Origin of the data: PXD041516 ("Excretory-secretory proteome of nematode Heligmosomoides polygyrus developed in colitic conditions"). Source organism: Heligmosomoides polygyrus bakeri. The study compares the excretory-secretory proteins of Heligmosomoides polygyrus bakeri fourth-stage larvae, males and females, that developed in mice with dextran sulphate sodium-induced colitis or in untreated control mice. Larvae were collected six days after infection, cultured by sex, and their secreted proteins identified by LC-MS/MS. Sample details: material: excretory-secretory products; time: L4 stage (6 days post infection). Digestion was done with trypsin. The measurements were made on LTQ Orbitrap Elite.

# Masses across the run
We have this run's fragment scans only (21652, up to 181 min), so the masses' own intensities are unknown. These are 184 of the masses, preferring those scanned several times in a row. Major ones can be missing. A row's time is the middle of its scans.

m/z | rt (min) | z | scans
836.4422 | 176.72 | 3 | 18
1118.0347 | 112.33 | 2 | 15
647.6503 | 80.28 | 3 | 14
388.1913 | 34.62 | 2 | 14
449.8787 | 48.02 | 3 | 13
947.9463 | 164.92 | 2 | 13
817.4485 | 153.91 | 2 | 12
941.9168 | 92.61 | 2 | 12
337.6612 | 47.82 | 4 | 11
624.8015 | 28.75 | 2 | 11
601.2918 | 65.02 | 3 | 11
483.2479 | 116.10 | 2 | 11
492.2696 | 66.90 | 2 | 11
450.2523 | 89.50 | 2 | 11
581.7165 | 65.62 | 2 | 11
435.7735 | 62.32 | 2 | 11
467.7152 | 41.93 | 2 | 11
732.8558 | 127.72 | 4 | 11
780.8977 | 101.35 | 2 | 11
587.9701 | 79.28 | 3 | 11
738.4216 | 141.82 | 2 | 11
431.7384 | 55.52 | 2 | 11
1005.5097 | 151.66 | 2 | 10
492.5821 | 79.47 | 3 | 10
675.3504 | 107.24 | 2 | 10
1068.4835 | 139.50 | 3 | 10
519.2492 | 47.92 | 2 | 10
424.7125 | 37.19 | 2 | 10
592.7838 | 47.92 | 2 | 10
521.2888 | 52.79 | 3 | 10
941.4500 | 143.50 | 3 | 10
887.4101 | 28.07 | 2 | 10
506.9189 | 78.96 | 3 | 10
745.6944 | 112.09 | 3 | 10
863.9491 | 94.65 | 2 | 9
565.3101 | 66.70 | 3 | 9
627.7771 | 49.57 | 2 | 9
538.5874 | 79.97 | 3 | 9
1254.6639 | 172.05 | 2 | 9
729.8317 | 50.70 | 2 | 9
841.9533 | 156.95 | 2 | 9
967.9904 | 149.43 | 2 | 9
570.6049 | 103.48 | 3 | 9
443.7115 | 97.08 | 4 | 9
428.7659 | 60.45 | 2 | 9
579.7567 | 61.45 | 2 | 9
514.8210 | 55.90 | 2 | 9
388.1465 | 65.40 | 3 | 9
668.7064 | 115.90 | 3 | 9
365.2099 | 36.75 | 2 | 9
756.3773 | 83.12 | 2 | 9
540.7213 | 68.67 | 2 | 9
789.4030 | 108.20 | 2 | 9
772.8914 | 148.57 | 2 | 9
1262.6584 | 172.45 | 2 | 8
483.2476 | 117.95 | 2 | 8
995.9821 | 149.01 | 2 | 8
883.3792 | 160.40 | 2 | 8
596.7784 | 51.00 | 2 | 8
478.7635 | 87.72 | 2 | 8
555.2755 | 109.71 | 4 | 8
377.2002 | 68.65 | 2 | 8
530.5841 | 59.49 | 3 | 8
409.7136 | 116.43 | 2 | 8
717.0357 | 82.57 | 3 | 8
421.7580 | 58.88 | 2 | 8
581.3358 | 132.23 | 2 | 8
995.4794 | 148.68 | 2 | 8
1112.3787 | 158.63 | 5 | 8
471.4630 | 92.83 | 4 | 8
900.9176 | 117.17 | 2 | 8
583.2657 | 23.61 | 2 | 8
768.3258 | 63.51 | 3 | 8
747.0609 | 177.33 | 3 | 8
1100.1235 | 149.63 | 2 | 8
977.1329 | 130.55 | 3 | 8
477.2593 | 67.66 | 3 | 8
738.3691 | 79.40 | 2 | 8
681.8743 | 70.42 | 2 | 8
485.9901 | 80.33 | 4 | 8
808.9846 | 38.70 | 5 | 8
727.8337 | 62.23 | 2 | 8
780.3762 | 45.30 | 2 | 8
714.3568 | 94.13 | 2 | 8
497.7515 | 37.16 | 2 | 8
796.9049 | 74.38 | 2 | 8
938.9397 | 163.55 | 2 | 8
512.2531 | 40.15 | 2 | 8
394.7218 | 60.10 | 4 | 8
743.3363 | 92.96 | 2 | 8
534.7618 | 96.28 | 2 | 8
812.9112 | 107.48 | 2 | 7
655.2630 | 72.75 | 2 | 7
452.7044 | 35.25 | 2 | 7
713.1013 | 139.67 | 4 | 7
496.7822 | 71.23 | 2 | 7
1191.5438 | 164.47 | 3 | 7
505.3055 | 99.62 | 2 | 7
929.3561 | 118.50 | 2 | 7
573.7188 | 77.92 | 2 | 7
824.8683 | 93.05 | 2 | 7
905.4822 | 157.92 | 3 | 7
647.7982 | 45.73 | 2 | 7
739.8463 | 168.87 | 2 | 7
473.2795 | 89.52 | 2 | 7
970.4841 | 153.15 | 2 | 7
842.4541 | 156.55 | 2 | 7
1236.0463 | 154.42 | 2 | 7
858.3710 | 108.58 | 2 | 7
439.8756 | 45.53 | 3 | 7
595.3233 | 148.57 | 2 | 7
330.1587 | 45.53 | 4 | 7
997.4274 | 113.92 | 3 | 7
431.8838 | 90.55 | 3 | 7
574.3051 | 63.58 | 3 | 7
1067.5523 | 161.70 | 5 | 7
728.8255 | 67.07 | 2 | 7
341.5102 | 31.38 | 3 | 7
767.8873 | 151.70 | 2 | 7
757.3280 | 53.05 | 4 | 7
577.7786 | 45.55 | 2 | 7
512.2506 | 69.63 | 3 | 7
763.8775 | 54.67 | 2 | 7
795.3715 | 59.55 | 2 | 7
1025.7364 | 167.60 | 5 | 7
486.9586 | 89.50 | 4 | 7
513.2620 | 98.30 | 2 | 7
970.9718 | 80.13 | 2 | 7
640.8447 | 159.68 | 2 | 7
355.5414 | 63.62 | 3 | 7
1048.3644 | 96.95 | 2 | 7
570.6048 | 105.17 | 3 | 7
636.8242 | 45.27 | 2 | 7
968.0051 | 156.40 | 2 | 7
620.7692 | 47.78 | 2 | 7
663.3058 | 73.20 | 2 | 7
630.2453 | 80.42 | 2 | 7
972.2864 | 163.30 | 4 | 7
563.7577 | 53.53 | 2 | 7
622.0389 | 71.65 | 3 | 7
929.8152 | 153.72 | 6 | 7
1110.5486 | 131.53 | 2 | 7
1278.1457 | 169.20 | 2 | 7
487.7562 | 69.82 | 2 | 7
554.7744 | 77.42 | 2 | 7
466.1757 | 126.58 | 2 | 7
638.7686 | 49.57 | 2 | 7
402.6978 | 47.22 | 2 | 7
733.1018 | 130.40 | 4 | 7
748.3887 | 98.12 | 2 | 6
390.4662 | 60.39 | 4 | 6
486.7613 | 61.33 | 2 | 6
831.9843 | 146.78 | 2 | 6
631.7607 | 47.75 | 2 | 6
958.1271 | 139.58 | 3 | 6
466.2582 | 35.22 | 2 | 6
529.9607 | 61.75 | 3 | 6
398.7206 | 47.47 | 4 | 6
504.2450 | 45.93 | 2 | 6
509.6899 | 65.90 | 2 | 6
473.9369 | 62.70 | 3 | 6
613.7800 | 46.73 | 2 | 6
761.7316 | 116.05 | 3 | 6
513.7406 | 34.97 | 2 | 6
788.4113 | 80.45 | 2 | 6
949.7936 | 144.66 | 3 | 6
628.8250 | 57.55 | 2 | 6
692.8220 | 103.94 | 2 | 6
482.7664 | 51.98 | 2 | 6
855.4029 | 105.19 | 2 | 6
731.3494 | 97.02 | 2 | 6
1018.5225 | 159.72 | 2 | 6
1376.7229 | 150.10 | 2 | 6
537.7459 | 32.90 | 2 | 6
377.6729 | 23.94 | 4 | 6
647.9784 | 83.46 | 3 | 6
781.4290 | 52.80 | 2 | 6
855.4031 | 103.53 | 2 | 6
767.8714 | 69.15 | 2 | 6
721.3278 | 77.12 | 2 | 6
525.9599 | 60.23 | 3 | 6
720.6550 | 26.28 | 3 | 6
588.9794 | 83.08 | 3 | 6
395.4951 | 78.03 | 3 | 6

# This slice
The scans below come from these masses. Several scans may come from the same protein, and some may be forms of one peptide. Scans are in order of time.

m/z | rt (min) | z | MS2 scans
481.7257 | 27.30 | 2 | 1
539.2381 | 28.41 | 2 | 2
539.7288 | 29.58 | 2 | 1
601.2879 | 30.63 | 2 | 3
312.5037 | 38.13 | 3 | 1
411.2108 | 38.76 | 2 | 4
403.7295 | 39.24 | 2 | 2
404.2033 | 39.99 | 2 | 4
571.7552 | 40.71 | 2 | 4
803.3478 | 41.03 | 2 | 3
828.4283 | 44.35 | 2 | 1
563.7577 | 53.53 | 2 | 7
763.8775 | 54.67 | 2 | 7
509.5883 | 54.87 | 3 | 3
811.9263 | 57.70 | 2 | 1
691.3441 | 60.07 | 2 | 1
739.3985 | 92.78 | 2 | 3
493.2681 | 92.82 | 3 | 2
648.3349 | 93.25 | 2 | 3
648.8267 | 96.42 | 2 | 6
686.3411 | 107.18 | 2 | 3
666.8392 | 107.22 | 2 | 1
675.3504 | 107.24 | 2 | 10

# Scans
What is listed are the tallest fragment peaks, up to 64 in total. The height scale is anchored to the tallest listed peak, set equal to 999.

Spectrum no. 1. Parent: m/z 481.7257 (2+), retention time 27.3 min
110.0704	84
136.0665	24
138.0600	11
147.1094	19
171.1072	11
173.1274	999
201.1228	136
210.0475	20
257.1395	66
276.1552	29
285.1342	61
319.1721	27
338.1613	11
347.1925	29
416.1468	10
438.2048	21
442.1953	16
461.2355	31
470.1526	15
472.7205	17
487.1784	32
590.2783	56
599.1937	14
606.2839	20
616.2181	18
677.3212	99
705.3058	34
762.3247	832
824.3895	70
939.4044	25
Peptide matches:
#1 SIGDENAEK - confident
From: F-BAR domain-containing protein (HPBE_LOCUS9834, A0A3P7ZEG5)
Annotated peaks:
110.0704	84	?
136.0665	24	?
138.0600	11	?
147.1094	19	?
171.1072	11	?
173.1274	999	a2
201.1228	136	b2
210.0475	20	?
257.1395	66	?
276.1552	29	y2
285.1342	61	?
319.1721	27	?
338.1613	11	?
347.1925	29	y3
416.1468	10	?
438.2048	21	y8++
442.1953	16	?
461.2355	31	y4
470.1526	15	?
472.7205	17	p-H2O++
487.1784	32	?
590.2783	56	y5
599.1937	14	?
606.2839	20	?
616.2181	18	?
677.3212	99	?
705.3058	34	y6
762.3247	832	y7
824.3895	70	?
939.4044	25	?

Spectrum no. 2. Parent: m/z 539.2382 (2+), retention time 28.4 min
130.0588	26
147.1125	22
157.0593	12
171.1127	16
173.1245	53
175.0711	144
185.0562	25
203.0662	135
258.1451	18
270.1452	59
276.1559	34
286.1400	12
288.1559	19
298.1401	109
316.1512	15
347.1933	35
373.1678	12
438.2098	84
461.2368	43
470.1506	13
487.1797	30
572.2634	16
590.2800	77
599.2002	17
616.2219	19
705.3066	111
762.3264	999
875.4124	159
Relative to scan 1, the neutral mass is about 115.02 Da heavier. The peaks in common include scan 1's y2, y3, y4, y5, y6, y7 and y8++. Moved by the same mass: scan 1's b2 to 316.1512 (b3 here).
Peptide matches:
#1 DSIGDENAEK - confident
From: F-BAR domain-containing protein (HPBE_LOCUS9834, A0A3P7ZEG5)
Annotated peaks:
130.0588	26	?
147.1125	22	y1
157.0593	12	?
171.1127	16	int. IG
173.1245	53	?
175.0711	144	a2
185.0562	25	b2-H2O
203.0662	135	b2
258.1451	18	y2-H2O
270.1452	59	?
276.1559	34	y2
286.1400	12	int. IGD
288.1559	19	a3
298.1401	109	b3-H2O
316.1512	15	b3
347.1933	35	y3
373.1678	12	?
438.2098	84	y8++
461.2368	43	y4
470.1506	13	?
487.1797	30	?
572.2634	16	y5-H2O
590.2800	77	y5
599.2002	17	?
616.2219	19	?
705.3066	111	y6
762.3264	999	y7
875.4124	159	y8

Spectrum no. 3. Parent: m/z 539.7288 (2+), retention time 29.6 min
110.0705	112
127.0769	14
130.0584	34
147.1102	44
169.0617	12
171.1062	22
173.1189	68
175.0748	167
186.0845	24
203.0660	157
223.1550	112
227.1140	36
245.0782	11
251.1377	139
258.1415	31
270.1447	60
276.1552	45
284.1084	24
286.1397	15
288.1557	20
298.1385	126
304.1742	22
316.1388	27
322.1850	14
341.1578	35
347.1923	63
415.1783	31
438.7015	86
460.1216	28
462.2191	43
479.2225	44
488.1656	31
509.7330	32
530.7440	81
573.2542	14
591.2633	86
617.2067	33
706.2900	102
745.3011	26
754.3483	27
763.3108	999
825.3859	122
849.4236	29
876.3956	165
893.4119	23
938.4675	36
Relative to scan 2, this peptide measures about 0.98 Da heavier. Shared peaks include scan 2's b2, y1, y2 and y3. Shifted by that mass: that scan's y4 to 462.2191, y5 to 591.2633, y6 to 706.2900, y7 to 763.3108, y8 to 876.3956.
Peptide matches:
#1 DSIGDEN[+0.9840]AEK - confident
From: F-BAR domain-containing protein (HPBE_LOCUS9834, A0A3P7ZEG5)
Annotated peaks:
110.0705	112	?
127.0769	14	?
130.0584	34	?
147.1102	44	y1
169.0617	12	?
171.1062	22	?
173.1189	68	?
175.0748	167	?
186.0845	24	?
203.0660	157	b2
223.1550	112	?
227.1140	36	?
245.0782	11	int. DE
251.1377	139	?
258.1415	31	y2-H2O
270.1447	60	?
276.1552	45	y2
284.1084	24	?
286.1397	15	int. IGD
288.1557	20	a3
298.1385	126	b3-H2O
304.1742	22	?
316.1388	27	?
322.1850	14	?
341.1578	35	?
347.1923	63	y3
415.1783	31	?
438.7015	86	y8++
460.1216	28	?
462.2191	43	y4
479.2225	44	?
488.1656	31	?
509.7330	32	?
530.7440	81	?
573.2542	14	y5-H2O
591.2633	86	y5
617.2067	33	?
706.2900	102	y6
745.3011	26	y7-H2O
754.3483	27	?
763.3108	999	y7
825.3859	122	?
849.4236	29	?
876.3956	165	y8
893.4119	23	?
938.4675	36	?

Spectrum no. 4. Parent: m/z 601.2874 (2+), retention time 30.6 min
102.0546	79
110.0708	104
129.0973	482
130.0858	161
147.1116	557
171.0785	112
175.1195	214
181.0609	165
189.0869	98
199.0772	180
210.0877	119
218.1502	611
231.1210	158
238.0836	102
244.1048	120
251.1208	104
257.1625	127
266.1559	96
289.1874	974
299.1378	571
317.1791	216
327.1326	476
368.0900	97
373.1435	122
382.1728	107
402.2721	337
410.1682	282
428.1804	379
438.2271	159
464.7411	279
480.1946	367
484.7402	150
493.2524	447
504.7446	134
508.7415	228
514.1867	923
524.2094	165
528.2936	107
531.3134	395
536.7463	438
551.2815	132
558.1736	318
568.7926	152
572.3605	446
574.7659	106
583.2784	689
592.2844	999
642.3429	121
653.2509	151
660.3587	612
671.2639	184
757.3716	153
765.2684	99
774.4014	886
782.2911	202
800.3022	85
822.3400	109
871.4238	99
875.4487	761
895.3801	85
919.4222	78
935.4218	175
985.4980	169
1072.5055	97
Peptide matches: no reliable match

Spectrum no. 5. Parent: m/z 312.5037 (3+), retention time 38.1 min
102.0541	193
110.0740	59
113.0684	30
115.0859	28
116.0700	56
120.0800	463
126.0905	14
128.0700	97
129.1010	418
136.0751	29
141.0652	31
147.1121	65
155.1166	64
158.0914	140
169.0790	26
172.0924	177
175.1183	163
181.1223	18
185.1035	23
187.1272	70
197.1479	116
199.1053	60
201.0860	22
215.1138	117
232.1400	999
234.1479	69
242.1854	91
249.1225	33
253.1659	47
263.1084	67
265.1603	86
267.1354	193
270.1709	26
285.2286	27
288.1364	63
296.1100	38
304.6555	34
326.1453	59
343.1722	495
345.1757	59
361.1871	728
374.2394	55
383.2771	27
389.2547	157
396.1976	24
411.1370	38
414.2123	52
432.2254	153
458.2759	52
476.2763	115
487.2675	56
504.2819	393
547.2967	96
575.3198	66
Peptide matches:
#1 KIFDAEGR - confident
From: F-BAR domain-containing protein (HPBE_LOCUS9834, A0A3P7ZEG5)
Annotated peaks:
102.0541	193	Imm-E
110.0740	59	?
113.0684	30	?
115.0859	28	?
116.0700	56	?
120.0800	463	Imm-F
126.0905	14	?
128.0700	97	?
129.1010	418	?
136.0751	29	?
141.0652	31	?
147.1121	65	?
155.1166	64	?
158.0914	140	y1-NH3
169.0790	26	?
172.0924	177	y3-H2O++
175.1183	163	y1
181.1223	18	?
185.1035	23	?
187.1272	70	?
197.1479	116	?
199.1053	60	?
201.0860	22	int. AE
215.1138	117	y2-NH3
232.1400	999	y2
234.1479	69	?
242.1854	91	b2
249.1225	33	?
253.1659	47	?
263.1084	67	?
265.1603	86	?
267.1354	193	?
270.1709	26	?
285.2286	27	?
288.1364	63	?
296.1100	38	?
304.6555	34	?
326.1453	59	?
343.1722	495	y3-H2O
345.1757	59	?
361.1871	728	y3
374.2394	55	?
383.2771	27	?
389.2547	157	b3
396.1976	24	?
411.1370	38	?
414.2123	52	y4-H2O
432.2254	153	y4
458.2759	52	?
476.2763	115	?
487.2675	56	?
504.2819	393	b4
547.2967	96	?
575.3198	66	b5

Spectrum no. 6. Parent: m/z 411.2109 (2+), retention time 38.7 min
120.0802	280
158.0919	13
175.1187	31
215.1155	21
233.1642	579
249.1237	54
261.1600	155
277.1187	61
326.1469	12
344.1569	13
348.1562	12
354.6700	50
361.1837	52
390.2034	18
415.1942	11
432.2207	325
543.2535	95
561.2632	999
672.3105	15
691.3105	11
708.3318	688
Peptide matches:
#1 IFEAEGR - confident
From: F-BAR domain-containing protein (HPBE_LOCUS9834, A0A3P7ZEG5)
Annotated peaks:
120.0802	280	Imm-F
158.0919	13	y1-NH3
175.1187	31	y1
215.1155	21	y2-NH3
233.1642	579	a2
249.1237	54	int. FE-CO
261.1600	155	b2
277.1187	61	int. FE
326.1469	12	?
344.1569	13	y3-NH3
348.1562	12	int. FEA
354.6700	50	y6++
361.1837	52	y3
390.2034	18	b3
415.1942	11	y4-NH3
432.2207	325	y4
543.2535	95	y5-H2O
561.2632	999	y5
672.3105	15	?
691.3105	11	y6-NH3
708.3318	688	y6

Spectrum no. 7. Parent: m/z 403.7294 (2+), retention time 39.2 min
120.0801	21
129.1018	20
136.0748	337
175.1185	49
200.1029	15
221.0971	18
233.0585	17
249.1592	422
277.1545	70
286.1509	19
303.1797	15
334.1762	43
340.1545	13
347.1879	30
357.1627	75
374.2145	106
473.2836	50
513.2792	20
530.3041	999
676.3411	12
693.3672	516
Peptide matches:
#1 IYGVAQR - confident
From: F-BAR domain-containing protein (HPBE_LOCUS9834, A0A3P7ZEG5)
Annotated peaks:
120.0801	21	?
129.1018	20	?
136.0748	337	Imm-Y
175.1185	49	y1
200.1029	15	int. AQ
221.0971	18	?
233.0585	17	?
249.1592	422	a2
277.1545	70	b2
286.1509	19	y2-NH3
303.1797	15	y2
334.1762	43	b3
340.1545	13	?
347.1879	30	y6++
357.1627	75	?
374.2145	106	y3
473.2836	50	y4
513.2792	20	y5-NH3
530.3041	999	y5
676.3411	12	y6-NH3
693.3672	516	y6

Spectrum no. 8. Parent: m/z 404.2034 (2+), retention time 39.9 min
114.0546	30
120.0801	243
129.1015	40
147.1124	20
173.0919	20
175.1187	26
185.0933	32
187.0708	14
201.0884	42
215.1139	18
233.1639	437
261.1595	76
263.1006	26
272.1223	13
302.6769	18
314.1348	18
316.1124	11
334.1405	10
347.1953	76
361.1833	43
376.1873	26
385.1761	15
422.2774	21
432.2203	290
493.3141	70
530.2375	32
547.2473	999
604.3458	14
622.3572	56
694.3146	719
Against scan 5, the neutral mass is about 128.10 Da lighter. Shared peaks include that scan's y1, y3 and y4. Moved by the same mass: that scan's b3 to 261.1595 (b2 here), b4 to 376.1873 (b3 here).
Peptide matches:
#1 IFDAEGR - confident
From: F-BAR domain-containing protein (HPBE_LOCUS9834, A0A3P7ZEG5)
Annotated peaks:
114.0546	30	?
120.0801	243	Imm-F
129.1015	40	?
147.1124	20	?
173.0919	20	int. AE-CO
175.1187	26	y1
185.0933	32	?
187.0708	14	int. DA
201.0884	42	int. AE
215.1139	18	y2-NH3
233.1639	437	a2
261.1595	76	b2
263.1006	26	int. FD
272.1223	13	?
302.6769	18	?
314.1348	18	?
316.1124	11	int. DAE
334.1405	10	int. FDA
347.1953	76	?
361.1833	43	y3
376.1873	26	b3
385.1761	15	?
422.2774	21	?
432.2203	290	y4
493.3141	70	?
530.2375	32	?
547.2473	999	y5
604.3458	14	?
622.3572	56	?
694.3146	719	y6

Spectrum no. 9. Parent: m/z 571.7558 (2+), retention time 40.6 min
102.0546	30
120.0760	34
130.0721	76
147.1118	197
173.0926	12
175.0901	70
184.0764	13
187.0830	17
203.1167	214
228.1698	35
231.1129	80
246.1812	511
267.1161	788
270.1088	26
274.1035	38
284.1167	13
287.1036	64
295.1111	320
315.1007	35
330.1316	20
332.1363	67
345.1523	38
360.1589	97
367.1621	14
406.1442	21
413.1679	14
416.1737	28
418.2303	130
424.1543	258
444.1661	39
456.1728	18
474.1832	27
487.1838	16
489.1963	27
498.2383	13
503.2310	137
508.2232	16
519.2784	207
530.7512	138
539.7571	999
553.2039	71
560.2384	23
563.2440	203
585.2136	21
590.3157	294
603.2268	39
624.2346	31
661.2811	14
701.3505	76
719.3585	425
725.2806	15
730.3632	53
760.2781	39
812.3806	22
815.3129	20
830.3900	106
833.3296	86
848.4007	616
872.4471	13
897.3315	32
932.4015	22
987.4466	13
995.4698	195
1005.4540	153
Peptide matches:
#1 M[+15.9949]FEEATGDVK - confident
From: F-BAR domain-containing protein (HPBE_LOCUS9834, A0A3P7ZEG5)
Annotated peaks:
102.0546	30	Imm-E
120.0760	34	?
130.0721	76	?
147.1118	197	y1
173.0926	12	int. AT
175.0901	70	?
184.0764	13	?
187.0830	17	?
203.1167	214	?
228.1698	35	y2-H2O
231.1129	80	b2-CH4SO
246.1812	511	y2
267.1161	788	a2
270.1088	26	?
274.1035	38	int. TGD
284.1167	13	?
287.1036	64	?
295.1111	320	b2
315.1007	35	?
330.1316	20	int. EEA
332.1363	67	?
345.1523	38	?
360.1589	97	b3-CH4SO
367.1621	14	?
406.1442	21	b3-H2O
413.1679	14	?
416.1737	28	?
418.2303	130	y4
424.1543	258	b3
444.1661	39	?
456.1728	18	?
474.1832	27	?
487.1838	16	?
489.1963	27	b4-CH4SO
498.2383	13	y9++
503.2310	137	?
508.2232	16	?
519.2784	207	y5
530.7512	138	?
539.7571	999	p-CH4SO++
553.2039	71	?
560.2384	23	b5-CH4SO
563.2440	203	p-NH3++
585.2136	21	?
590.3157	294	y6
603.2268	39	?
624.2346	31	b5
661.2811	14	b6-CH4SO
701.3505	76	y7-H2O
719.3585	425	y7
725.2806	15	b6
730.3632	53	?
760.2781	39	?
812.3806	22	?
815.3129	20	?
830.3900	106	y8-H2O
833.3296	86	b8-CH4SO
848.4007	616	y8
872.4471	13	?
897.3315	32	b8
932.4015	22	b9-CH4SO
987.4466	13	?
995.4698	195	y9
1005.4540	153	?

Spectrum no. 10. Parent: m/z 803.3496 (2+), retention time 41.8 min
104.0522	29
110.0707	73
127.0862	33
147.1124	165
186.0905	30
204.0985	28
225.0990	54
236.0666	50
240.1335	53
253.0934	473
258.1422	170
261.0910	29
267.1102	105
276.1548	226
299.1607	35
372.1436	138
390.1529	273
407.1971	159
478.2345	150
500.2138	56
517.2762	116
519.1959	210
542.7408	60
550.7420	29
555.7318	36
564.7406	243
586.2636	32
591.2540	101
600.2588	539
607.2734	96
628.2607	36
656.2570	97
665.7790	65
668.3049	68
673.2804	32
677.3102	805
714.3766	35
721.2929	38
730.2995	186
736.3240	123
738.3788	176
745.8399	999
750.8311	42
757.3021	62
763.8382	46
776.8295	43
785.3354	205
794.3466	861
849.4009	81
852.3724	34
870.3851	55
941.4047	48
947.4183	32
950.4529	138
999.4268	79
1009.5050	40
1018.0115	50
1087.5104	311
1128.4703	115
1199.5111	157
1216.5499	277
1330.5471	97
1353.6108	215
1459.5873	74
Peptide matches:
#1 DHHEHTLEEAMEK - confident
From: F-BAR domain-containing protein (HPBE_LOCUS9834, A0A3P7ZEG5)
Annotated peaks:
104.0522	29	Imm-M
110.0707	73	Imm-H
127.0862	33	?
147.1124	165	y1
186.0905	30	?
204.0985	28	?
225.0990	54	a2
236.0666	50	?
240.1335	53	?
253.0934	473	b2
258.1422	170	y2-H2O
261.0910	29	int. ME
267.1102	105	int. HE
276.1548	226	y2
299.1607	35	?
372.1436	138	b3-H2O
390.1529	273	b3
407.1971	159	y3
478.2345	150	y4
500.2138	56	b8++
517.2762	116	?
519.1959	210	b4
542.7408	60	?
550.7420	29	?
555.7318	36	b9-H2O++
564.7406	243	b9++
586.2636	32	?
591.2540	101	b10-H2O++
600.2588	539	b10++
607.2734	96	y5
628.2607	36	a5
656.2570	97	b5
665.7790	65	b11++
668.3049	68	y11-H2O++
673.2804	32	?
677.3102	805	y11++
714.3766	35	?
721.2929	38	b12-H2O++
730.2995	186	b12++
736.3240	123	y6
738.3788	176	?
745.8399	999	y12++
750.8311	42	?
757.3021	62	b6
763.8382	46	?
776.8295	43	?
785.3354	205	?
794.3466	861	p-H2O++
849.4009	81	y7
852.3724	34	b7-H2O
870.3851	55	b7
941.4047	48	?
947.4183	32	?
950.4529	138	y8
999.4268	79	b8
1009.5050	40	?
1018.0115	50	?
1087.5104	311	y9
1128.4703	115	b9
1199.5111	157	b10
1216.5499	277	y10
1330.5471	97	b11
1353.6108	215	y11
1459.5873	74	b12

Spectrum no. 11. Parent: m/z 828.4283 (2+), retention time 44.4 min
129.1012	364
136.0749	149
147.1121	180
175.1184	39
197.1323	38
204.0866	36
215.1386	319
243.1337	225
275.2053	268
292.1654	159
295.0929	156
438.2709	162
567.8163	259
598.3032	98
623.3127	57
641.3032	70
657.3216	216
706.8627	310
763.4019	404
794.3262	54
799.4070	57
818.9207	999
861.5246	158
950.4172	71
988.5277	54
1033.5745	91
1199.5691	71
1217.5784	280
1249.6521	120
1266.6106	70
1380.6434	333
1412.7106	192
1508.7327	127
Peptide matches:
#1 EIYDTGDRPAVYKK isolated at M+1 - confident
From: F-BAR domain-containing protein (HPBE_LOCUS9834, A0A3P7ZEG5)
Annotated peaks:
129.1012	364	y1-H2O
136.0749	149	Imm-Y
147.1121	180	y1
175.1184	39	?
197.1323	38	?
204.0866	36	?
215.1386	319	a2
243.1337	225	b2
275.2053	268	y2
292.1654	159	int. YK
295.0929	156	?
438.2709	162	y3
567.8163	259	y10++
598.3032	98	?
623.3127	57	?
641.3032	70	?
657.3216	216	?
706.8627	310	y12++
763.4019	404	y13++
794.3262	54	b7
799.4070	57	?
818.9207	999	p-H2O++
861.5246	158	y7
950.4172	71	b8
988.5277	54	?
1033.5745	91	y9
1199.5691	71	b11-H2O
1217.5784	280	b11
1249.6521	120	y11
1266.6106	70	?
1380.6434	333	b12
1412.7106	192	y12
1508.7327	127	b13

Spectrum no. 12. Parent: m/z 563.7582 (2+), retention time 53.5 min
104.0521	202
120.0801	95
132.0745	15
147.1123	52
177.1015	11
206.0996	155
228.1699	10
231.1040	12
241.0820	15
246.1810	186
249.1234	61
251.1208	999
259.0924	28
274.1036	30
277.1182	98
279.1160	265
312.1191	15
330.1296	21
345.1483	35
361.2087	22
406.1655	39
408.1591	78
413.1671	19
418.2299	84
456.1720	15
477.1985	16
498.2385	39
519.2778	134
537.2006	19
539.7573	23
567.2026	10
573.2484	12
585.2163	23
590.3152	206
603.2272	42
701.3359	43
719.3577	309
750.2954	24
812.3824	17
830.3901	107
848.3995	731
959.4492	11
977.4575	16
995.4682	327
Compared with scan 9, this peptide measures about 16.00 Da lighter. Recurring here: that scan's y2, y4, y5, y6, y7, y8, y9 and y9++. Moved by the same mass: that scan's b2 to 279.1160, b3 to 408.1591.
Peptide matches:
#1 MFEEATGDVK - confident
From: F-BAR domain-containing protein (HPBE_LOCUS9834, A0A3P7ZEG5)
Annotated peaks:
104.0521	202	Imm-M
120.0801	95	Imm-F
132.0745	15	?
147.1123	52	y1
177.1015	11	?
206.0996	155	?
228.1699	10	y2-H2O
231.1040	12	?
241.0820	15	int. EE-H2O
246.1810	186	y2
249.1234	61	int. FE-CO
251.1208	999	a2
259.0924	28	int. EE
274.1036	30	int. TGD
277.1182	98	int. FE
279.1160	265	b2
312.1191	15	int. EEA-H2O
330.1296	21	int. EEA
345.1483	35	?
361.2087	22	y3
406.1655	39	?
408.1591	78	b3
413.1671	19	?
418.2299	84	y4
456.1720	15	?
477.1985	16	int. FEEA
498.2385	39	y9++
519.2778	134	y5
537.2006	19	b4
539.7573	23	?
567.2026	10	?
573.2484	12	?
585.2163	23	?
590.3152	206	y6
603.2272	42	?
701.3359	43	?
719.3577	309	y7
750.2954	24	?
812.3824	17	?
830.3901	107	y8-H2O
848.3995	731	y8
959.4492	11	?
977.4575	16	y9-H2O
995.4682	327	y9

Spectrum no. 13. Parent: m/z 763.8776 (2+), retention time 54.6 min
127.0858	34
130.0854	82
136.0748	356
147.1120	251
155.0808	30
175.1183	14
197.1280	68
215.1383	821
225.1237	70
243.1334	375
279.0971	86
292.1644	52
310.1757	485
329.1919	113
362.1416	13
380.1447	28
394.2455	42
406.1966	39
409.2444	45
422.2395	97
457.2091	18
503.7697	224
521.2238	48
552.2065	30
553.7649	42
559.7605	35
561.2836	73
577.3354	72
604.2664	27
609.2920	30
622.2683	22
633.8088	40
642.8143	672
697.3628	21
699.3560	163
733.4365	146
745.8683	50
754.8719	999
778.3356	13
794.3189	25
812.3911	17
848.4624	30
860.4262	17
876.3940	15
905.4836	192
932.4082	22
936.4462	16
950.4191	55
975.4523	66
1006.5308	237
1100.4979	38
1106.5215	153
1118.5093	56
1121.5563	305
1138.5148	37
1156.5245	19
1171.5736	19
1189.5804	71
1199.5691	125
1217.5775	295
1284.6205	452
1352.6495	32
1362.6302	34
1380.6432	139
Peptide matches:
#1 EIYDTGDRPAVYK - confident
From: F-BAR domain-containing protein (HPBE_LOCUS9834, A0A3P7ZEG5)
Annotated peaks:
127.0858	34	?
130.0854	82	y1-NH3
136.0748	356	Imm-Y
147.1120	251	y1
155.0808	30	?
175.1183	14	?
197.1280	68	?
215.1383	821	a2
225.1237	70	b2-H2O
243.1334	375	b2
279.0971	86	int. YD
292.1644	52	y2-H2O
310.1757	485	y2
329.1919	113	?
362.1416	13	?
380.1447	28	int. YDT
394.2455	42	?
406.1966	39	b3
409.2444	45	y3
422.2395	97	?
457.2091	18	?
503.7697	224	y9++
521.2238	48	b4
552.2065	30	?
553.7649	42	?
559.7605	35	b10++
561.2836	73	y10++
577.3354	72	y5
604.2664	27	b5-H2O
609.2920	30	b11++
622.2683	22	b5
633.8088	40	y11-H2O++
642.8143	672	y11++
697.3628	21	?
699.3560	163	y12++
733.4365	146	y6
745.8683	50	?
754.8719	999	p-H2O++
778.3356	13	?
794.3189	25	b7
812.3911	17	?
848.4624	30	y7
860.4262	17	?
876.3940	15	?
905.4836	192	y8
932.4082	22	b8-H2O
936.4462	16	?
950.4191	55	b8
975.4523	66	?
1006.5308	237	y9
1100.4979	38	b10-H2O
1106.5215	153	?
1118.5093	56	b10
1121.5563	305	y10
1138.5148	37	?
1156.5245	19	?
1171.5736	19	?
1189.5804	71	a11
1199.5691	125	b11-H2O
1217.5775	295	b11
1284.6205	452	y11
1352.6495	32	a12
1362.6302	34	b12-H2O
1380.6432	139	b12

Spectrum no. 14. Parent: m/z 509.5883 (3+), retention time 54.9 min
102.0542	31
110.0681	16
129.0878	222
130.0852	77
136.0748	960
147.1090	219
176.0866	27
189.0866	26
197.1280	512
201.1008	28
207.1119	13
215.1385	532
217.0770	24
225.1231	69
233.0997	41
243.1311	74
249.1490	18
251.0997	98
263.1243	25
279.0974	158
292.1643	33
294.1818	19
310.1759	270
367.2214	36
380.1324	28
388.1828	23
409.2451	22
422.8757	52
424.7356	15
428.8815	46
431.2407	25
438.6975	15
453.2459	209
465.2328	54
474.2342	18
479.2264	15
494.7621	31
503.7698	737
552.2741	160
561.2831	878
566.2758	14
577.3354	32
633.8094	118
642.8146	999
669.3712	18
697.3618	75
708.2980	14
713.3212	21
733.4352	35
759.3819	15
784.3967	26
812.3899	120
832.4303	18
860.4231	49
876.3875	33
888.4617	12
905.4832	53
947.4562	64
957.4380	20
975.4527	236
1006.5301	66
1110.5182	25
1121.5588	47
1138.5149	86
Same neutral mass as scan 13, in a different charge state and at about the same time. Recurring here: scan 13's y5, y6, y8, y9, y9++, y10, y10++ and y11++.
Peptide matches:
#1 EIYDTGDRPAVYK - confident
From: F-BAR domain-containing protein (HPBE_LOCUS9834, A0A3P7ZEG5)
Annotated peaks:
102.0542	31	a1
110.0681	16	?
129.0878	222	?
130.0852	77	y1-NH3
136.0748	960	Imm-Y
147.1090	219	?
176.0866	27	?
189.0866	26	?
197.1280	512	?
201.1008	28	?
207.1119	13	?
215.1385	532	a2
217.0770	24	?
225.1231	69	b2-H2O
233.0997	41	?
243.1311	74	b2
249.1490	18	?
251.0997	98	?
263.1243	25	?
279.0974	158	int. YD
292.1643	33	y2-H2O
294.1818	19	?
310.1759	270	y2
367.2214	36	y6++
380.1324	28	?
388.1828	23	b3-H2O
409.2451	22	y3
422.8757	52	?
424.7356	15	y7++
428.8815	46	y11+++
431.2407	25	?
438.6975	15	?
453.2459	209	y8++
465.2328	54	?
474.2342	18	?
479.2264	15	?
494.7621	31	y9-H2O++
503.7698	737	y9++
552.2741	160	y10-H2O++
561.2831	878	y10++
566.2758	14	?
577.3354	32	y5
633.8094	118	y11-H2O++
642.8146	999	y11++
669.3712	18	?
697.3618	75	?
708.2980	14	?
713.3212	21	?
733.4352	35	y6
759.3819	15	?
784.3967	26	?
812.3899	120	?
832.4303	18	?
860.4231	49	?
876.3875	33	?
888.4617	12	y8-NH3
905.4832	53	y8
947.4562	64	?
957.4380	20	?
975.4527	236	?
1006.5301	66	y9
1110.5182	25	?
1121.5588	47	y10
1138.5149	86	?

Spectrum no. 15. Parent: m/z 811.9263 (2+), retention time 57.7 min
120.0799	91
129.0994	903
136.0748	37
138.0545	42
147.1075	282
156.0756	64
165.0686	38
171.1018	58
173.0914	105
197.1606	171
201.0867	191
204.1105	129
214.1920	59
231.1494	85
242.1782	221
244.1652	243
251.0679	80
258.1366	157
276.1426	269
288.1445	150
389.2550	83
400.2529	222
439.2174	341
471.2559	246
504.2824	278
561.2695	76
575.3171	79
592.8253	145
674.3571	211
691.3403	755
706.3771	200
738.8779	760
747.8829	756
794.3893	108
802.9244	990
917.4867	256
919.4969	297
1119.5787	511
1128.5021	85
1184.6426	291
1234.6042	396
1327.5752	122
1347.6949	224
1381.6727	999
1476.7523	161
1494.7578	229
Compared with scan 5, this peptide measures about 687.35 Da heavier. The peaks in common include scan 5's b3, b4 and b5. Moved by the same mass: that scan's y2 to 919.4969 (y8 here), y4 to 1119.5787 (y10 here).
Peptide matches:
#1 KIFDAEGRPAVYEK - fairly confident
From: F-BAR domain-containing protein (HPBE_LOCUS9834, A0A3P7ZEG5)
Annotated peaks:
120.0799	91	Imm-F
129.0994	903	?
136.0748	37	Imm-Y
138.0545	42	?
147.1075	282	?
156.0756	64	?
165.0686	38	?
171.1018	58	?
173.0914	105	int. AE-CO
197.1606	171	?
201.0867	191	int. AE
204.1105	129	?
214.1920	59	a2
231.1494	85	?
242.1782	221	?
244.1652	243	?
251.0679	80	?
258.1366	157	?
276.1426	269	?
288.1445	150	?
389.2550	83	b3
400.2529	222	?
439.2174	341	y3
471.2559	246	?
504.2824	278	b4
561.2695	76	?
575.3171	79	b5
592.8253	145	b11++
674.3571	211	b12++
691.3403	755	y12++
706.3771	200	y6
738.8779	760	b13++
747.8829	756	y13++
794.3893	108	?
802.9244	990	p-H2O++
917.4867	256	b8
919.4969	297	y8
1119.5787	511	y10
1128.5021	85	?
1184.6426	291	b11
1234.6042	396	y11
1327.5752	122	?
1347.6949	224	b12
1381.6727	999	y12
1476.7523	161	b13
1494.7578	229	y13

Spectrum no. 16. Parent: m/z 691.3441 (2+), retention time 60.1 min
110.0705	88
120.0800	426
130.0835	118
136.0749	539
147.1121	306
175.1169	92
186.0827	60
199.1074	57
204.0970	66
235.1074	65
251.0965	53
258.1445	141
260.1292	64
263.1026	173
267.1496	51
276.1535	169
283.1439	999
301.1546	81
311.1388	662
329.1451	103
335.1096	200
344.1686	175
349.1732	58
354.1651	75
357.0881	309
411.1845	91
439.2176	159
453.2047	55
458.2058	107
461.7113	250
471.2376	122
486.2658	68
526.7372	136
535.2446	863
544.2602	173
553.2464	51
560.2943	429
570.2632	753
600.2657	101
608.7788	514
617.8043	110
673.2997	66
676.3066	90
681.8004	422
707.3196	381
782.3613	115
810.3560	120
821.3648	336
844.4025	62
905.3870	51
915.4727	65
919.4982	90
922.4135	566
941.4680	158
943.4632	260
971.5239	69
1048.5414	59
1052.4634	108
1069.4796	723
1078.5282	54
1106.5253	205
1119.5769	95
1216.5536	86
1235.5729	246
Compared with scan 15, this peptide measures about 241.16 Da lighter. Shared peaks include scan 15's y3, y8 and y10. Shifted by that mass: that scan's b8 to 676.3066 (b6 here), b11 to 943.4632 (b9 here), b12 to 1106.5253 (b10 here), b13 to 1235.5729 (b11 here).
Peptide matches:
#1 FDAEGRPAVYEK - confident
From: F-BAR domain-containing protein (HPBE_LOCUS9834, A0A3P7ZEG5)
Annotated peaks:
110.0705	88	?
120.0800	426	Imm-F
130.0835	118	?
136.0749	539	Imm-Y
147.1121	306	y1
175.1169	92	?
186.0827	60	?
199.1074	57	?
204.0970	66	?
235.1074	65	a2
251.0965	53	?
258.1445	141	y2-H2O
260.1292	64	?
263.1026	173	b2
267.1496	51	?
276.1535	169	y2
283.1439	999	?
301.1546	81	?
311.1388	662	?
329.1451	103	?
335.1096	200	?
344.1686	175	?
349.1732	58	?
354.1651	75	?
357.0881	309	?
411.1845	91	?
439.2176	159	y3
453.2047	55	?
458.2058	107	?
461.7113	250	?
471.2376	122	?
486.2658	68	?
526.7372	136	?
535.2446	863	?
544.2602	173	?
553.2464	51	?
560.2943	429	y10++
570.2632	753	?
600.2657	101	?
608.7788	514	?
617.8043	110	y11++
673.2997	66	?
676.3066	90	b6
681.8004	422	?
707.3196	381	?
782.3613	115	?
810.3560	120	?
821.3648	336	?
844.4025	62	b8
905.3870	51	?
915.4727	65	a9
919.4982	90	y8
922.4135	566	?
941.4680	158	?
943.4632	260	b9
971.5239	69	?
1048.5414	59	y9
1052.4634	108	?
1069.4796	723	?
1078.5282	54	a10
1106.5253	205	b10
1119.5769	95	y10
1216.5536	86	?
1235.5729	246	b11

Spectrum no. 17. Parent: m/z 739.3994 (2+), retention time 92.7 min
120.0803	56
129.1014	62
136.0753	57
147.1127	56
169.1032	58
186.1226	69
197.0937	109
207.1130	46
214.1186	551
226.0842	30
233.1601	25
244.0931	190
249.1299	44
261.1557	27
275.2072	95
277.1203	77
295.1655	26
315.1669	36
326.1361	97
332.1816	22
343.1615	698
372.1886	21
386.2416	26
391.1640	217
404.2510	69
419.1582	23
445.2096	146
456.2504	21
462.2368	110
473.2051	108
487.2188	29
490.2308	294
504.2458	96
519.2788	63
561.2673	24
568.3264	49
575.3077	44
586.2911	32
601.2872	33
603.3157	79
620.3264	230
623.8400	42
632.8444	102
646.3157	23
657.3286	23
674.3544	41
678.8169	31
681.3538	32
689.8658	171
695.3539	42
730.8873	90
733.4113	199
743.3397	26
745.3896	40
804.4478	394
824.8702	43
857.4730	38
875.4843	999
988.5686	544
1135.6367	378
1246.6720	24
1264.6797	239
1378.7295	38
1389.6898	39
Peptide matches:
#1 VNEFIAAITDEKK - confident
From: F-BAR domain-containing protein (HPBE_LOCUS9834, A0A3P7ZEG5)
Annotated peaks:
120.0803	56	Imm-F
129.1014	62	y1-H2O
136.0753	57	?
147.1127	56	y1
169.1032	58	?
186.1226	69	a2
197.0937	109	b2-NH3
207.1130	46	?
214.1186	551	b2
226.0842	30	int. NE-H2O
233.1601	25	?
244.0931	190	int. NE
249.1299	44	?
261.1557	27	?
275.2072	95	y2
277.1203	77	int. EF
295.1655	26	?
315.1669	36	a3
326.1361	97	b3-NH3
332.1816	22	?
343.1615	698	b3
372.1886	21	?
386.2416	26	y3-H2O
391.1640	217	int. NEF
404.2510	69	y3
419.1582	23	?
445.2096	146	?
456.2504	21	?
462.2368	110	a4
473.2051	108	b4-NH3
487.2188	29	?
490.2308	294	b4
504.2458	96	int. NEFI
519.2788	63	y4
561.2673	24	?
568.3264	49	y10++
575.3077	44	?
586.2911	32	b5-NH3
601.2872	33	?
603.3157	79	b5
620.3264	230	y5
623.8400	42	y11-H2O++
632.8444	102	y11++
646.3157	23	?
657.3286	23	b6-NH3
674.3544	41	b6
678.8169	31	?
681.3538	32	y12-NH3++
689.8658	171	y12++
695.3539	42	?
730.8873	90	p-NH3++
733.4113	199	y6
743.3397	26	?
745.3896	40	b7
804.4478	394	y7
824.8702	43	?
857.4730	38	y8-H2O
875.4843	999	y8
988.5686	544	y9
1135.6367	378	y10
1246.6720	24	y11-H2O
1264.6797	239	y11
1378.7295	38	y12
1389.6898	39	?

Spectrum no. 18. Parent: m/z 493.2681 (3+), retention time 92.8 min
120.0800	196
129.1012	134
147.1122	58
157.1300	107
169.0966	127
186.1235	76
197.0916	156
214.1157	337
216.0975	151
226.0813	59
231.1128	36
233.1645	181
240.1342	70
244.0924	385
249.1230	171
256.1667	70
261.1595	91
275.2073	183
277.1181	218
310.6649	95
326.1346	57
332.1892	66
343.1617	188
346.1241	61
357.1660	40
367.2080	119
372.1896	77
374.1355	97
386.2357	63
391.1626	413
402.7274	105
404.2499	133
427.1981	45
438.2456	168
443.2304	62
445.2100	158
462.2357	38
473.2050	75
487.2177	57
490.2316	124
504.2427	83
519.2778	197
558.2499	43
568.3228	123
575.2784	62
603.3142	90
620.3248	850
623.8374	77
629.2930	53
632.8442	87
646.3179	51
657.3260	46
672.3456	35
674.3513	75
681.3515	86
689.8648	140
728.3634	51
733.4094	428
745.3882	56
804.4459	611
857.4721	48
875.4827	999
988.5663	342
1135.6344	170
The same neutral mass as scan 17, at another charge and at about the same time. Recurring here: that scan's y6, y7, y8, y9, y10, y10++, y11++ and y12++.
Peptide matches:
#1 VNEFIAAITDEKK - confident
From: F-BAR domain-containing protein (HPBE_LOCUS9834, A0A3P7ZEG5)
Annotated peaks:
120.0800	196	Imm-F
129.1012	134	y1-H2O
147.1122	58	y1
157.1300	107	?
169.0966	127	?
186.1235	76	a2
197.0916	156	b2-NH3
214.1157	337	b2
216.0975	151	int. NE-CO
226.0813	59	int. NE-H2O
231.1128	36	?
233.1645	181	int. FI-CO
240.1342	70	?
244.0924	385	int. NE
249.1230	171	int. EF-CO
256.1667	70	int. IAA
261.1595	91	int. FI
275.2073	183	y2
277.1181	218	int. EF
310.6649	95	y5++
326.1346	57	b3-NH3
332.1892	66	?
343.1617	188	b3
346.1241	61	int. TDE
357.1660	40	?
367.2080	119	y6++
372.1896	77	?
374.1355	97	?
386.2357	63	y3-H2O
391.1626	413	int. NEF
402.7274	105	y7++
404.2499	133	y3
427.1981	45	?
438.2456	168	y8++
443.2304	62	?
445.2100	158	?
462.2357	38	a4
473.2050	75	b4-NH3
487.2177	57	?
490.2316	124	b4
504.2427	83	int. NEFI
519.2778	197	y4
558.2499	43	?
568.3228	123	y10++
575.2784	62	?
603.3142	90	b5
620.3248	850	y5
623.8374	77	y11-H2O++
629.2930	53	?
632.8442	87	y11++
646.3179	51	?
657.3260	46	b6-NH3
672.3456	35	?
674.3513	75	b6
681.3515	86	y12-NH3++
689.8648	140	y12++
728.3634	51	b7-NH3
733.4094	428	y6
745.3882	56	b7
804.4459	611	y7
857.4721	48	y8-H2O
875.4827	999	y8
988.5663	342	y9
1135.6344	170	y10

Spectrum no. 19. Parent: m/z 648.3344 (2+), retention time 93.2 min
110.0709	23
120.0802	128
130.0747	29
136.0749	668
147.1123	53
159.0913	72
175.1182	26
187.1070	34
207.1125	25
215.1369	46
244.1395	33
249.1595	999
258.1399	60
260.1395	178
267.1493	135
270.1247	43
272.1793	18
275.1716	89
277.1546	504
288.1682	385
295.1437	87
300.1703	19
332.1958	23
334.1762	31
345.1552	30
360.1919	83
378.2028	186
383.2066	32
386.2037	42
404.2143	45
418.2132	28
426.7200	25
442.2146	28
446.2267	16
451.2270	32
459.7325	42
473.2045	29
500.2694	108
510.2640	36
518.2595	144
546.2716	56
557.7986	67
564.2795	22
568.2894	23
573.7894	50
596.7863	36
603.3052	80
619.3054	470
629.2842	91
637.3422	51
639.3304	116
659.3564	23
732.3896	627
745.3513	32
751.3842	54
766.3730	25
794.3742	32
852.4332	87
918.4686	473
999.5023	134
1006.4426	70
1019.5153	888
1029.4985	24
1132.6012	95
Peptide matches:
#1 YLTWLTNEQK - confident
From: F-BAR domain-containing protein (HPBE_LOCUS9834, A0A3P7ZEG5)
Annotated peaks:
110.0709	23	?
120.0802	128	?
130.0747	29	?
136.0749	668	Imm-Y
147.1123	53	y1
159.0913	72	Imm-W
175.1182	26	?
187.1070	34	?
207.1125	25	?
215.1369	46	int. LT
244.1395	33	?
249.1595	999	a2
258.1399	60	?
260.1395	178	?
267.1493	135	?
270.1247	43	?
272.1793	18	?
275.1716	89	y2
277.1546	504	b2
288.1682	385	?
295.1437	87	?
300.1703	19	int. WL
332.1958	23	?
334.1762	31	?
345.1552	30	?
360.1919	83	b3-H2O
378.2028	186	b3
383.2066	32	?
386.2037	42	y3-H2O
404.2143	45	y3
418.2132	28	?
426.7200	25	?
442.2146	28	?
446.2267	16	?
451.2270	32	y7-NH3++
459.7325	42	?
473.2045	29	?
500.2694	108	?
510.2640	36	y8++
518.2595	144	y4
546.2716	56	b4-H2O
557.7986	67	y9-H2O++
564.2795	22	b4
568.2894	23	?
573.7894	50	?
596.7863	36	?
603.3052	80	?
619.3054	470	y5
629.2842	91	?
637.3422	51	?
639.3304	116	p-H2O++
659.3564	23	b5-H2O
732.3896	627	y6
745.3513	32	?
751.3842	54	?
766.3730	25	?
794.3742	32	?
852.4332	87	?
918.4686	473	y7
999.5023	134	?
1006.4426	70	?
1019.5153	888	y8
1029.4985	24	?
1132.6012	95	y9

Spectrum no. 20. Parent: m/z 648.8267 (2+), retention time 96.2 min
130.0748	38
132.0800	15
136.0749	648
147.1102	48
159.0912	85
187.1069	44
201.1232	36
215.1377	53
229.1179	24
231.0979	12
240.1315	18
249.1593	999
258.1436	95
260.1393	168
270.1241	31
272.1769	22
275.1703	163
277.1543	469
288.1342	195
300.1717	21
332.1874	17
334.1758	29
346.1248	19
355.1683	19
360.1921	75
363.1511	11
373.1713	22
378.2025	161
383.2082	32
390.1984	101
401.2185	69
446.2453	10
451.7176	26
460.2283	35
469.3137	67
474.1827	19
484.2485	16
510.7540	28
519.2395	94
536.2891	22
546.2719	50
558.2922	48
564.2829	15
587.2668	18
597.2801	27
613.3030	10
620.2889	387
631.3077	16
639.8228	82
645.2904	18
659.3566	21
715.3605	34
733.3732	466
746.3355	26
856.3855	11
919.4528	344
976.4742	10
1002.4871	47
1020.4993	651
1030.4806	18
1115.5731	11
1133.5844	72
Peptide matches:
#1 YLTWLTEDQK - confident
From: F-BAR domain-containing protein (HPBE_LOCUS9834, A0A3P7ZEG5)
Annotated peaks:
130.0748	38	?
132.0800	15	?
136.0749	648	Imm-Y
147.1102	48	?
159.0912	85	Imm-W
187.1069	44	?
201.1232	36	?
215.1377	53	int. LT
229.1179	24	?
231.0979	12	int. TE
240.1315	18	?
249.1593	999	a2
258.1436	95	y2-NH3
260.1393	168	int. TW-CO
270.1241	31	int. TW-H2O
272.1769	22	int. WL-CO
275.1703	163	y2
277.1543	469	b2
288.1342	195	int. TW
300.1717	21	int. WL
332.1874	17	?
334.1758	29	?
346.1248	19	int. TED
355.1683	19	?
360.1921	75	b3-H2O
363.1511	11	?
373.1713	22	y3-NH3
378.2025	161	b3
383.2082	32	int. LTW-H2O
390.1984	101	y3
401.2185	69	int. LTW
446.2453	10	?
451.7176	26	y7-NH3++
460.2283	35	y7++
469.3137	67	?
474.1827	19	int. TEDQ
484.2485	16	?
510.7540	28	y8++
519.2395	94	y4
536.2891	22	a4
546.2719	50	b4-H2O
558.2922	48	y9-H2O++
564.2829	15	b4
587.2668	18	?
597.2801	27	?
613.3030	10	?
620.2889	387	y5
631.3077	16	?
639.8228	82	p-H2O++
645.2904	18	?
659.3566	21	b5-H2O
715.3605	34	y6-H2O
733.3732	466	y6
746.3355	26	?
856.3855	11	?
919.4528	344	y7
976.4742	10	?
1002.4871	47	y8-H2O
1020.4993	651	y8
1030.4806	18	?
1115.5731	11	y9-H2O
1133.5844	72	y9

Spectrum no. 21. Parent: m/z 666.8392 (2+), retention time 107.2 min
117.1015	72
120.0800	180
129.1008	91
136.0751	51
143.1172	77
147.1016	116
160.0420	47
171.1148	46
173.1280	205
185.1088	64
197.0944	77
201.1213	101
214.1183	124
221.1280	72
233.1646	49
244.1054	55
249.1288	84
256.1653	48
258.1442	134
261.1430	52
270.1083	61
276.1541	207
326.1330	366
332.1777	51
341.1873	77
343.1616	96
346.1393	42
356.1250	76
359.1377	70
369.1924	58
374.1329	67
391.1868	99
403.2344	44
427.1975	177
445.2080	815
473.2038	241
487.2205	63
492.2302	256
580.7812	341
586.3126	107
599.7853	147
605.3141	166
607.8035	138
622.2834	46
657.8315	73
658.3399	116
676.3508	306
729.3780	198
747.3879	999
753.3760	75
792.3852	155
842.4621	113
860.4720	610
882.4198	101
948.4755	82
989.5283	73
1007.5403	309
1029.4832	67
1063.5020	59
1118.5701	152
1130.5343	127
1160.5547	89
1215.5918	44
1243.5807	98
Peptide matches:
#1 VN[-17.0265]EFIAAITDEK - leaning
From: F-BAR domain-containing protein (HPBE_LOCUS9834, A0A3P7ZEG5), if the peptide is right
Annotated peaks:
117.1015	72	?
120.0800	180	Imm-F
129.1008	91	y1-H2O
136.0751	51	?
143.1172	77	?
147.1016	116	?
160.0420	47	?
171.1148	46	?
173.1280	205	?
185.1088	64	?
197.0944	77	b2
201.1213	101	?
214.1183	124	?
221.1280	72	?
233.1646	49	?
244.1054	55	?
249.1288	84	?
256.1653	48	int. IAA
258.1442	134	y2-H2O
261.1430	52	?
270.1083	61	?
276.1541	207	y2
326.1330	366	b3
332.1777	51	?
341.1873	77	?
343.1616	96	?
346.1393	42	?
356.1250	76	int. N[-17.0265]EF-H2O
359.1377	70	?
369.1924	58	?
374.1329	67	int. N[-17.0265]EF
391.1868	99	?
403.2344	44	int. FIAA
427.1975	177	?
445.2080	815	a4
473.2038	241	b4
487.2205	63	int. N[-17.0265]EFI
492.2302	256	y4
580.7812	341	?
586.3126	107	?
599.7853	147	?
605.3141	166	y5
607.8035	138	?
622.2834	46	?
657.8315	73	p-H2O++
658.3399	116	y6-H2O
676.3508	306	y6
729.3780	198	y7-H2O
747.3879	999	y7
753.3760	75	?
792.3852	155	?
842.4621	113	y8-H2O
860.4720	610	y8
882.4198	101	?
948.4755	82	?
989.5283	73	y9-H2O
1007.5403	309	y9
1029.4832	67	?
1063.5020	59	?
1118.5701	152	y10-H2O
1130.5343	127	?
1160.5547	89	?
1215.5918	44	y11-H2O
1243.5807	98	?

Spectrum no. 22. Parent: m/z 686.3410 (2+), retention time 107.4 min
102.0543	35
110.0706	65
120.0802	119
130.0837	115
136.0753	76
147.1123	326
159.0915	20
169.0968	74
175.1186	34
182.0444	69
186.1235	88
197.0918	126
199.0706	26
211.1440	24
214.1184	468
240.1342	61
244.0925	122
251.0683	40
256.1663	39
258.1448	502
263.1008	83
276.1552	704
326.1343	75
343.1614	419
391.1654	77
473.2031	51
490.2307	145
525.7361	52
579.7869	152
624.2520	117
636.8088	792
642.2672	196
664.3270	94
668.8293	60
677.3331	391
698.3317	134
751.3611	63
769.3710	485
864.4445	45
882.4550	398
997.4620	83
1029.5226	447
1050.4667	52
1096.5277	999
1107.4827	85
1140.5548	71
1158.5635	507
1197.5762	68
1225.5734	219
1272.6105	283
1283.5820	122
Relative to scan 18, the neutral mass is about 106.12 Da lighter. The peaks in common include that scan's b2, b3, b4 and y1. Shifted by that mass, divided by the ion's charge: that scan's y7 to 698.3317 (y6 here), y8 to 769.3710 (y7 here), y9 to 882.4550 (y8 here), y10 to 1029.5226 (y9 here), y11++ to 579.7869 (y10++ here).
Peptide matches:
#1 VNEFIAAITDEK and a sodium ion in place of a proton (+21.982 Da), position not fixed by the fragments - fairly confident
From: F-BAR domain-containing protein (HPBE_LOCUS9834, A0A3P7ZEG5)
Annotated peaks:
102.0543	35	Imm-E
110.0706	65	?
120.0802	119	Imm-F
130.0837	115	?
136.0753	76	?
147.1123	326	y1
159.0915	20	?
169.0968	74	?
175.1186	34	?
182.0444	69	?
186.1235	88	a2
197.0918	126	b2-NH3
199.0706	26	?
211.1440	24	?
214.1184	468	b2
240.1342	61	?
244.0925	122	int. NE
251.0683	40	?
256.1663	39	int. IAA
258.1448	502	y2-H2O
263.1008	83	?
276.1552	704	y2
326.1343	75	b3-NH3
343.1614	419	b3
391.1654	77	?
473.2031	51	b4-NH3
490.2307	145	b4
525.7361	52	?
579.7869	152	y10++
624.2520	117	?
636.8088	792	y11++
642.2672	196	?
664.3270	94	?
668.8293	60	?
677.3331	391	p-H2O++
698.3317	134	y6
751.3611	63	y7-H2O
769.3710	485	y7
864.4445	45	y8-H2O
882.4550	398	y8
997.4620	83	?
1029.5226	447	y9
1050.4667	52	?
1096.5277	999	b10
1107.4827	85	?
1140.5548	71	y10-H2O
1158.5635	507	y10
1197.5762	68	a11
1225.5734	219	b11
1272.6105	283	y11
1283.5820	122	?

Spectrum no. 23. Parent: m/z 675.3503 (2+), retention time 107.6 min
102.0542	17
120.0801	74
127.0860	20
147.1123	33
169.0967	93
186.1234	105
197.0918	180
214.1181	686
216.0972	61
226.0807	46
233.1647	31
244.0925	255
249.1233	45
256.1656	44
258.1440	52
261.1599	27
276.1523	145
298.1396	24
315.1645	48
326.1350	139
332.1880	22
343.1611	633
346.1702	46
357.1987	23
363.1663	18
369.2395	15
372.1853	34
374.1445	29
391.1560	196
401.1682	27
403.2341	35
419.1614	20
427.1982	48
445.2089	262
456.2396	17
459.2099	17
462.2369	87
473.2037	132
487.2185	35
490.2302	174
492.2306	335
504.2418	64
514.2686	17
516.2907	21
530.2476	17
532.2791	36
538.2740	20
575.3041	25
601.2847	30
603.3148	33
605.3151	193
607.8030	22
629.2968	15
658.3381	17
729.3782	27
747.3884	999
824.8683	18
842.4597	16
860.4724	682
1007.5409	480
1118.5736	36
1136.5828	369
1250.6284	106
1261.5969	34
Compared with scan 22, the neutral mass is about 21.98 Da lighter. The peaks in common include that scan's b2, b3, b4, y1 and y2. Moved by the same mass: scan 22's y7 to 747.3884, y8 to 860.4724, y9 to 1007.5409, y10 to 1136.5828, y11 to 1250.6284.
Peptide matches:
#1 VNEFIAAITDEK - confident
From: F-BAR domain-containing protein (HPBE_LOCUS9834, A0A3P7ZEG5)
Annotated peaks:
102.0542	17	Imm-E
120.0801	74	Imm-F
127.0860	20	?
147.1123	33	y1
169.0967	93	?
186.1234	105	a2
197.0918	180	b2-NH3
214.1181	686	b2
216.0972	61	int. NE-CO
226.0807	46	int. NE-H2O
233.1647	31	int. FI-CO
244.0925	255	int. NE
249.1233	45	?
256.1656	44	int. IAA
258.1440	52	y2-H2O
261.1599	27	int. FI
276.1523	145	y2
298.1396	24	?
315.1645	48	a3
326.1350	139	b3-NH3
332.1880	22	?
343.1611	633	b3
346.1702	46	?
357.1987	23	?
363.1663	18	?
369.2395	15	?
372.1853	34	?
374.1445	29	?
391.1560	196	?
401.1682	27	?
403.2341	35	int. FIAA
419.1614	20	?
427.1982	48	?
445.2089	262	?
456.2396	17	?
459.2099	17	int. ITDE
462.2369	87	a4
473.2037	132	b4-NH3
487.2185	35	?
490.2302	174	b4
492.2306	335	y4
504.2418	64	int. NEFI
514.2686	17	?
516.2907	21	?
530.2476	17	?
532.2791	36	?
538.2740	20	?
575.3041	25	?
601.2847	30	?
603.3148	33	b5
605.3151	193	y5
607.8030	22	?
629.2968	15	?
658.3381	17	y6-H2O
729.3782	27	y7-H2O
747.3884	999	y7
824.8683	18	?
842.4597	16	y8-H2O
860.4724	682	y8
1007.5409	480	y9
1118.5736	36	y10-H2O
1136.5828	369	y10
1250.6284	106	y11
1261.5969	34	?

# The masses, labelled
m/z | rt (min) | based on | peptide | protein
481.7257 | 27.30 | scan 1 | SIGDENAEK | F-BAR domain-containing protein (A0A3P7ZEG5)
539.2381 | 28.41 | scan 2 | DSIGDENAEK | F-BAR domain-containing protein (A0A3P7ZEG5)
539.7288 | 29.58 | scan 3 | DSIGDEN[+0.9840]AEK | F-BAR domain-containing protein (A0A3P7ZEG5)
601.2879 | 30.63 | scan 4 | unknown | -
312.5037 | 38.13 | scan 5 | KIFDAEGR | F-BAR domain-containing protein (A0A3P7ZEG5)
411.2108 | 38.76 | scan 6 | IFEAEGR | F-BAR domain-containing protein (A0A3P7ZEG5)
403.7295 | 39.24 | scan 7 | IYGVAQR | F-BAR domain-containing protein (A0A3P7ZEG5)
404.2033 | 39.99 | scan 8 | IFDAEGR | F-BAR domain-containing protein (A0A3P7ZEG5)
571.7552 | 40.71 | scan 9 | M[+15.9949]FEEATGDVK | F-BAR domain-containing protein (A0A3P7ZEG5)
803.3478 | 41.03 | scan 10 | DHHEHTLEEAMEK | F-BAR domain-containing protein (A0A3P7ZEG5)
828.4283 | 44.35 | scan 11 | EIYDTGDRPAVYKK isolated at M+1 | F-BAR domain-containing protein (A0A3P7ZEG5)
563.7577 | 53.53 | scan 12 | MFEEATGDVK | F-BAR domain-containing protein (A0A3P7ZEG5)
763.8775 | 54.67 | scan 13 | EIYDTGDRPAVYK | F-BAR domain-containing protein (A0A3P7ZEG5)
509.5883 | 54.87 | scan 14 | EIYDTGDRPAVYK | F-BAR domain-containing protein (A0A3P7ZEG5)
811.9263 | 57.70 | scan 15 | KIFDAEGRPAVYEK | F-BAR domain-containing protein (A0A3P7ZEG5)
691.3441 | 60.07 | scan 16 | FDAEGRPAVYEK | F-BAR domain-containing protein (A0A3P7ZEG5)
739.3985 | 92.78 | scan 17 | VNEFIAAITDEKK | F-BAR domain-containing protein (A0A3P7ZEG5)
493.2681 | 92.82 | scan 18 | VNEFIAAITDEKK | F-BAR domain-containing protein (A0A3P7ZEG5)
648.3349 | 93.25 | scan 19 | YLTWLTNEQK | F-BAR domain-containing protein (A0A3P7ZEG5)
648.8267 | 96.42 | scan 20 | YLTWLTEDQK | F-BAR domain-containing protein (A0A3P7ZEG5)
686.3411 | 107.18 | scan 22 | VNEFIAAITDEK + a sodium ion in place of a proton (+21.982 Da) (site open) | F-BAR domain-containing protein (A0A3P7ZEG5)
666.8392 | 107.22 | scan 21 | VN[-17.0265]EFIAAITDEK (uncertain) | F-BAR domain-containing protein (A0A3P7ZEG5), if the peptide is right
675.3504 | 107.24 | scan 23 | VNEFIAAITDEK | F-BAR domain-containing protein (A0A3P7ZEG5)

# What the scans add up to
- Scans 1, 2, 3, 5, 6, 7, 8, 9, 10, 11, 12, 13, 14, 15, 16, 17, 18, 19, 20, 22 and 23: 16 peptides of F-BAR domain-containing protein (HPBE_LOCUS9834, A0A3P7ZEG5). These scans cover residues 823-832, 837-850, 854-863, 880-889, 907-919, 1104-1110, 1209-1231, 1236-1249 and 1332-1338 of its 1629 residues. Scan 21 may belong here too.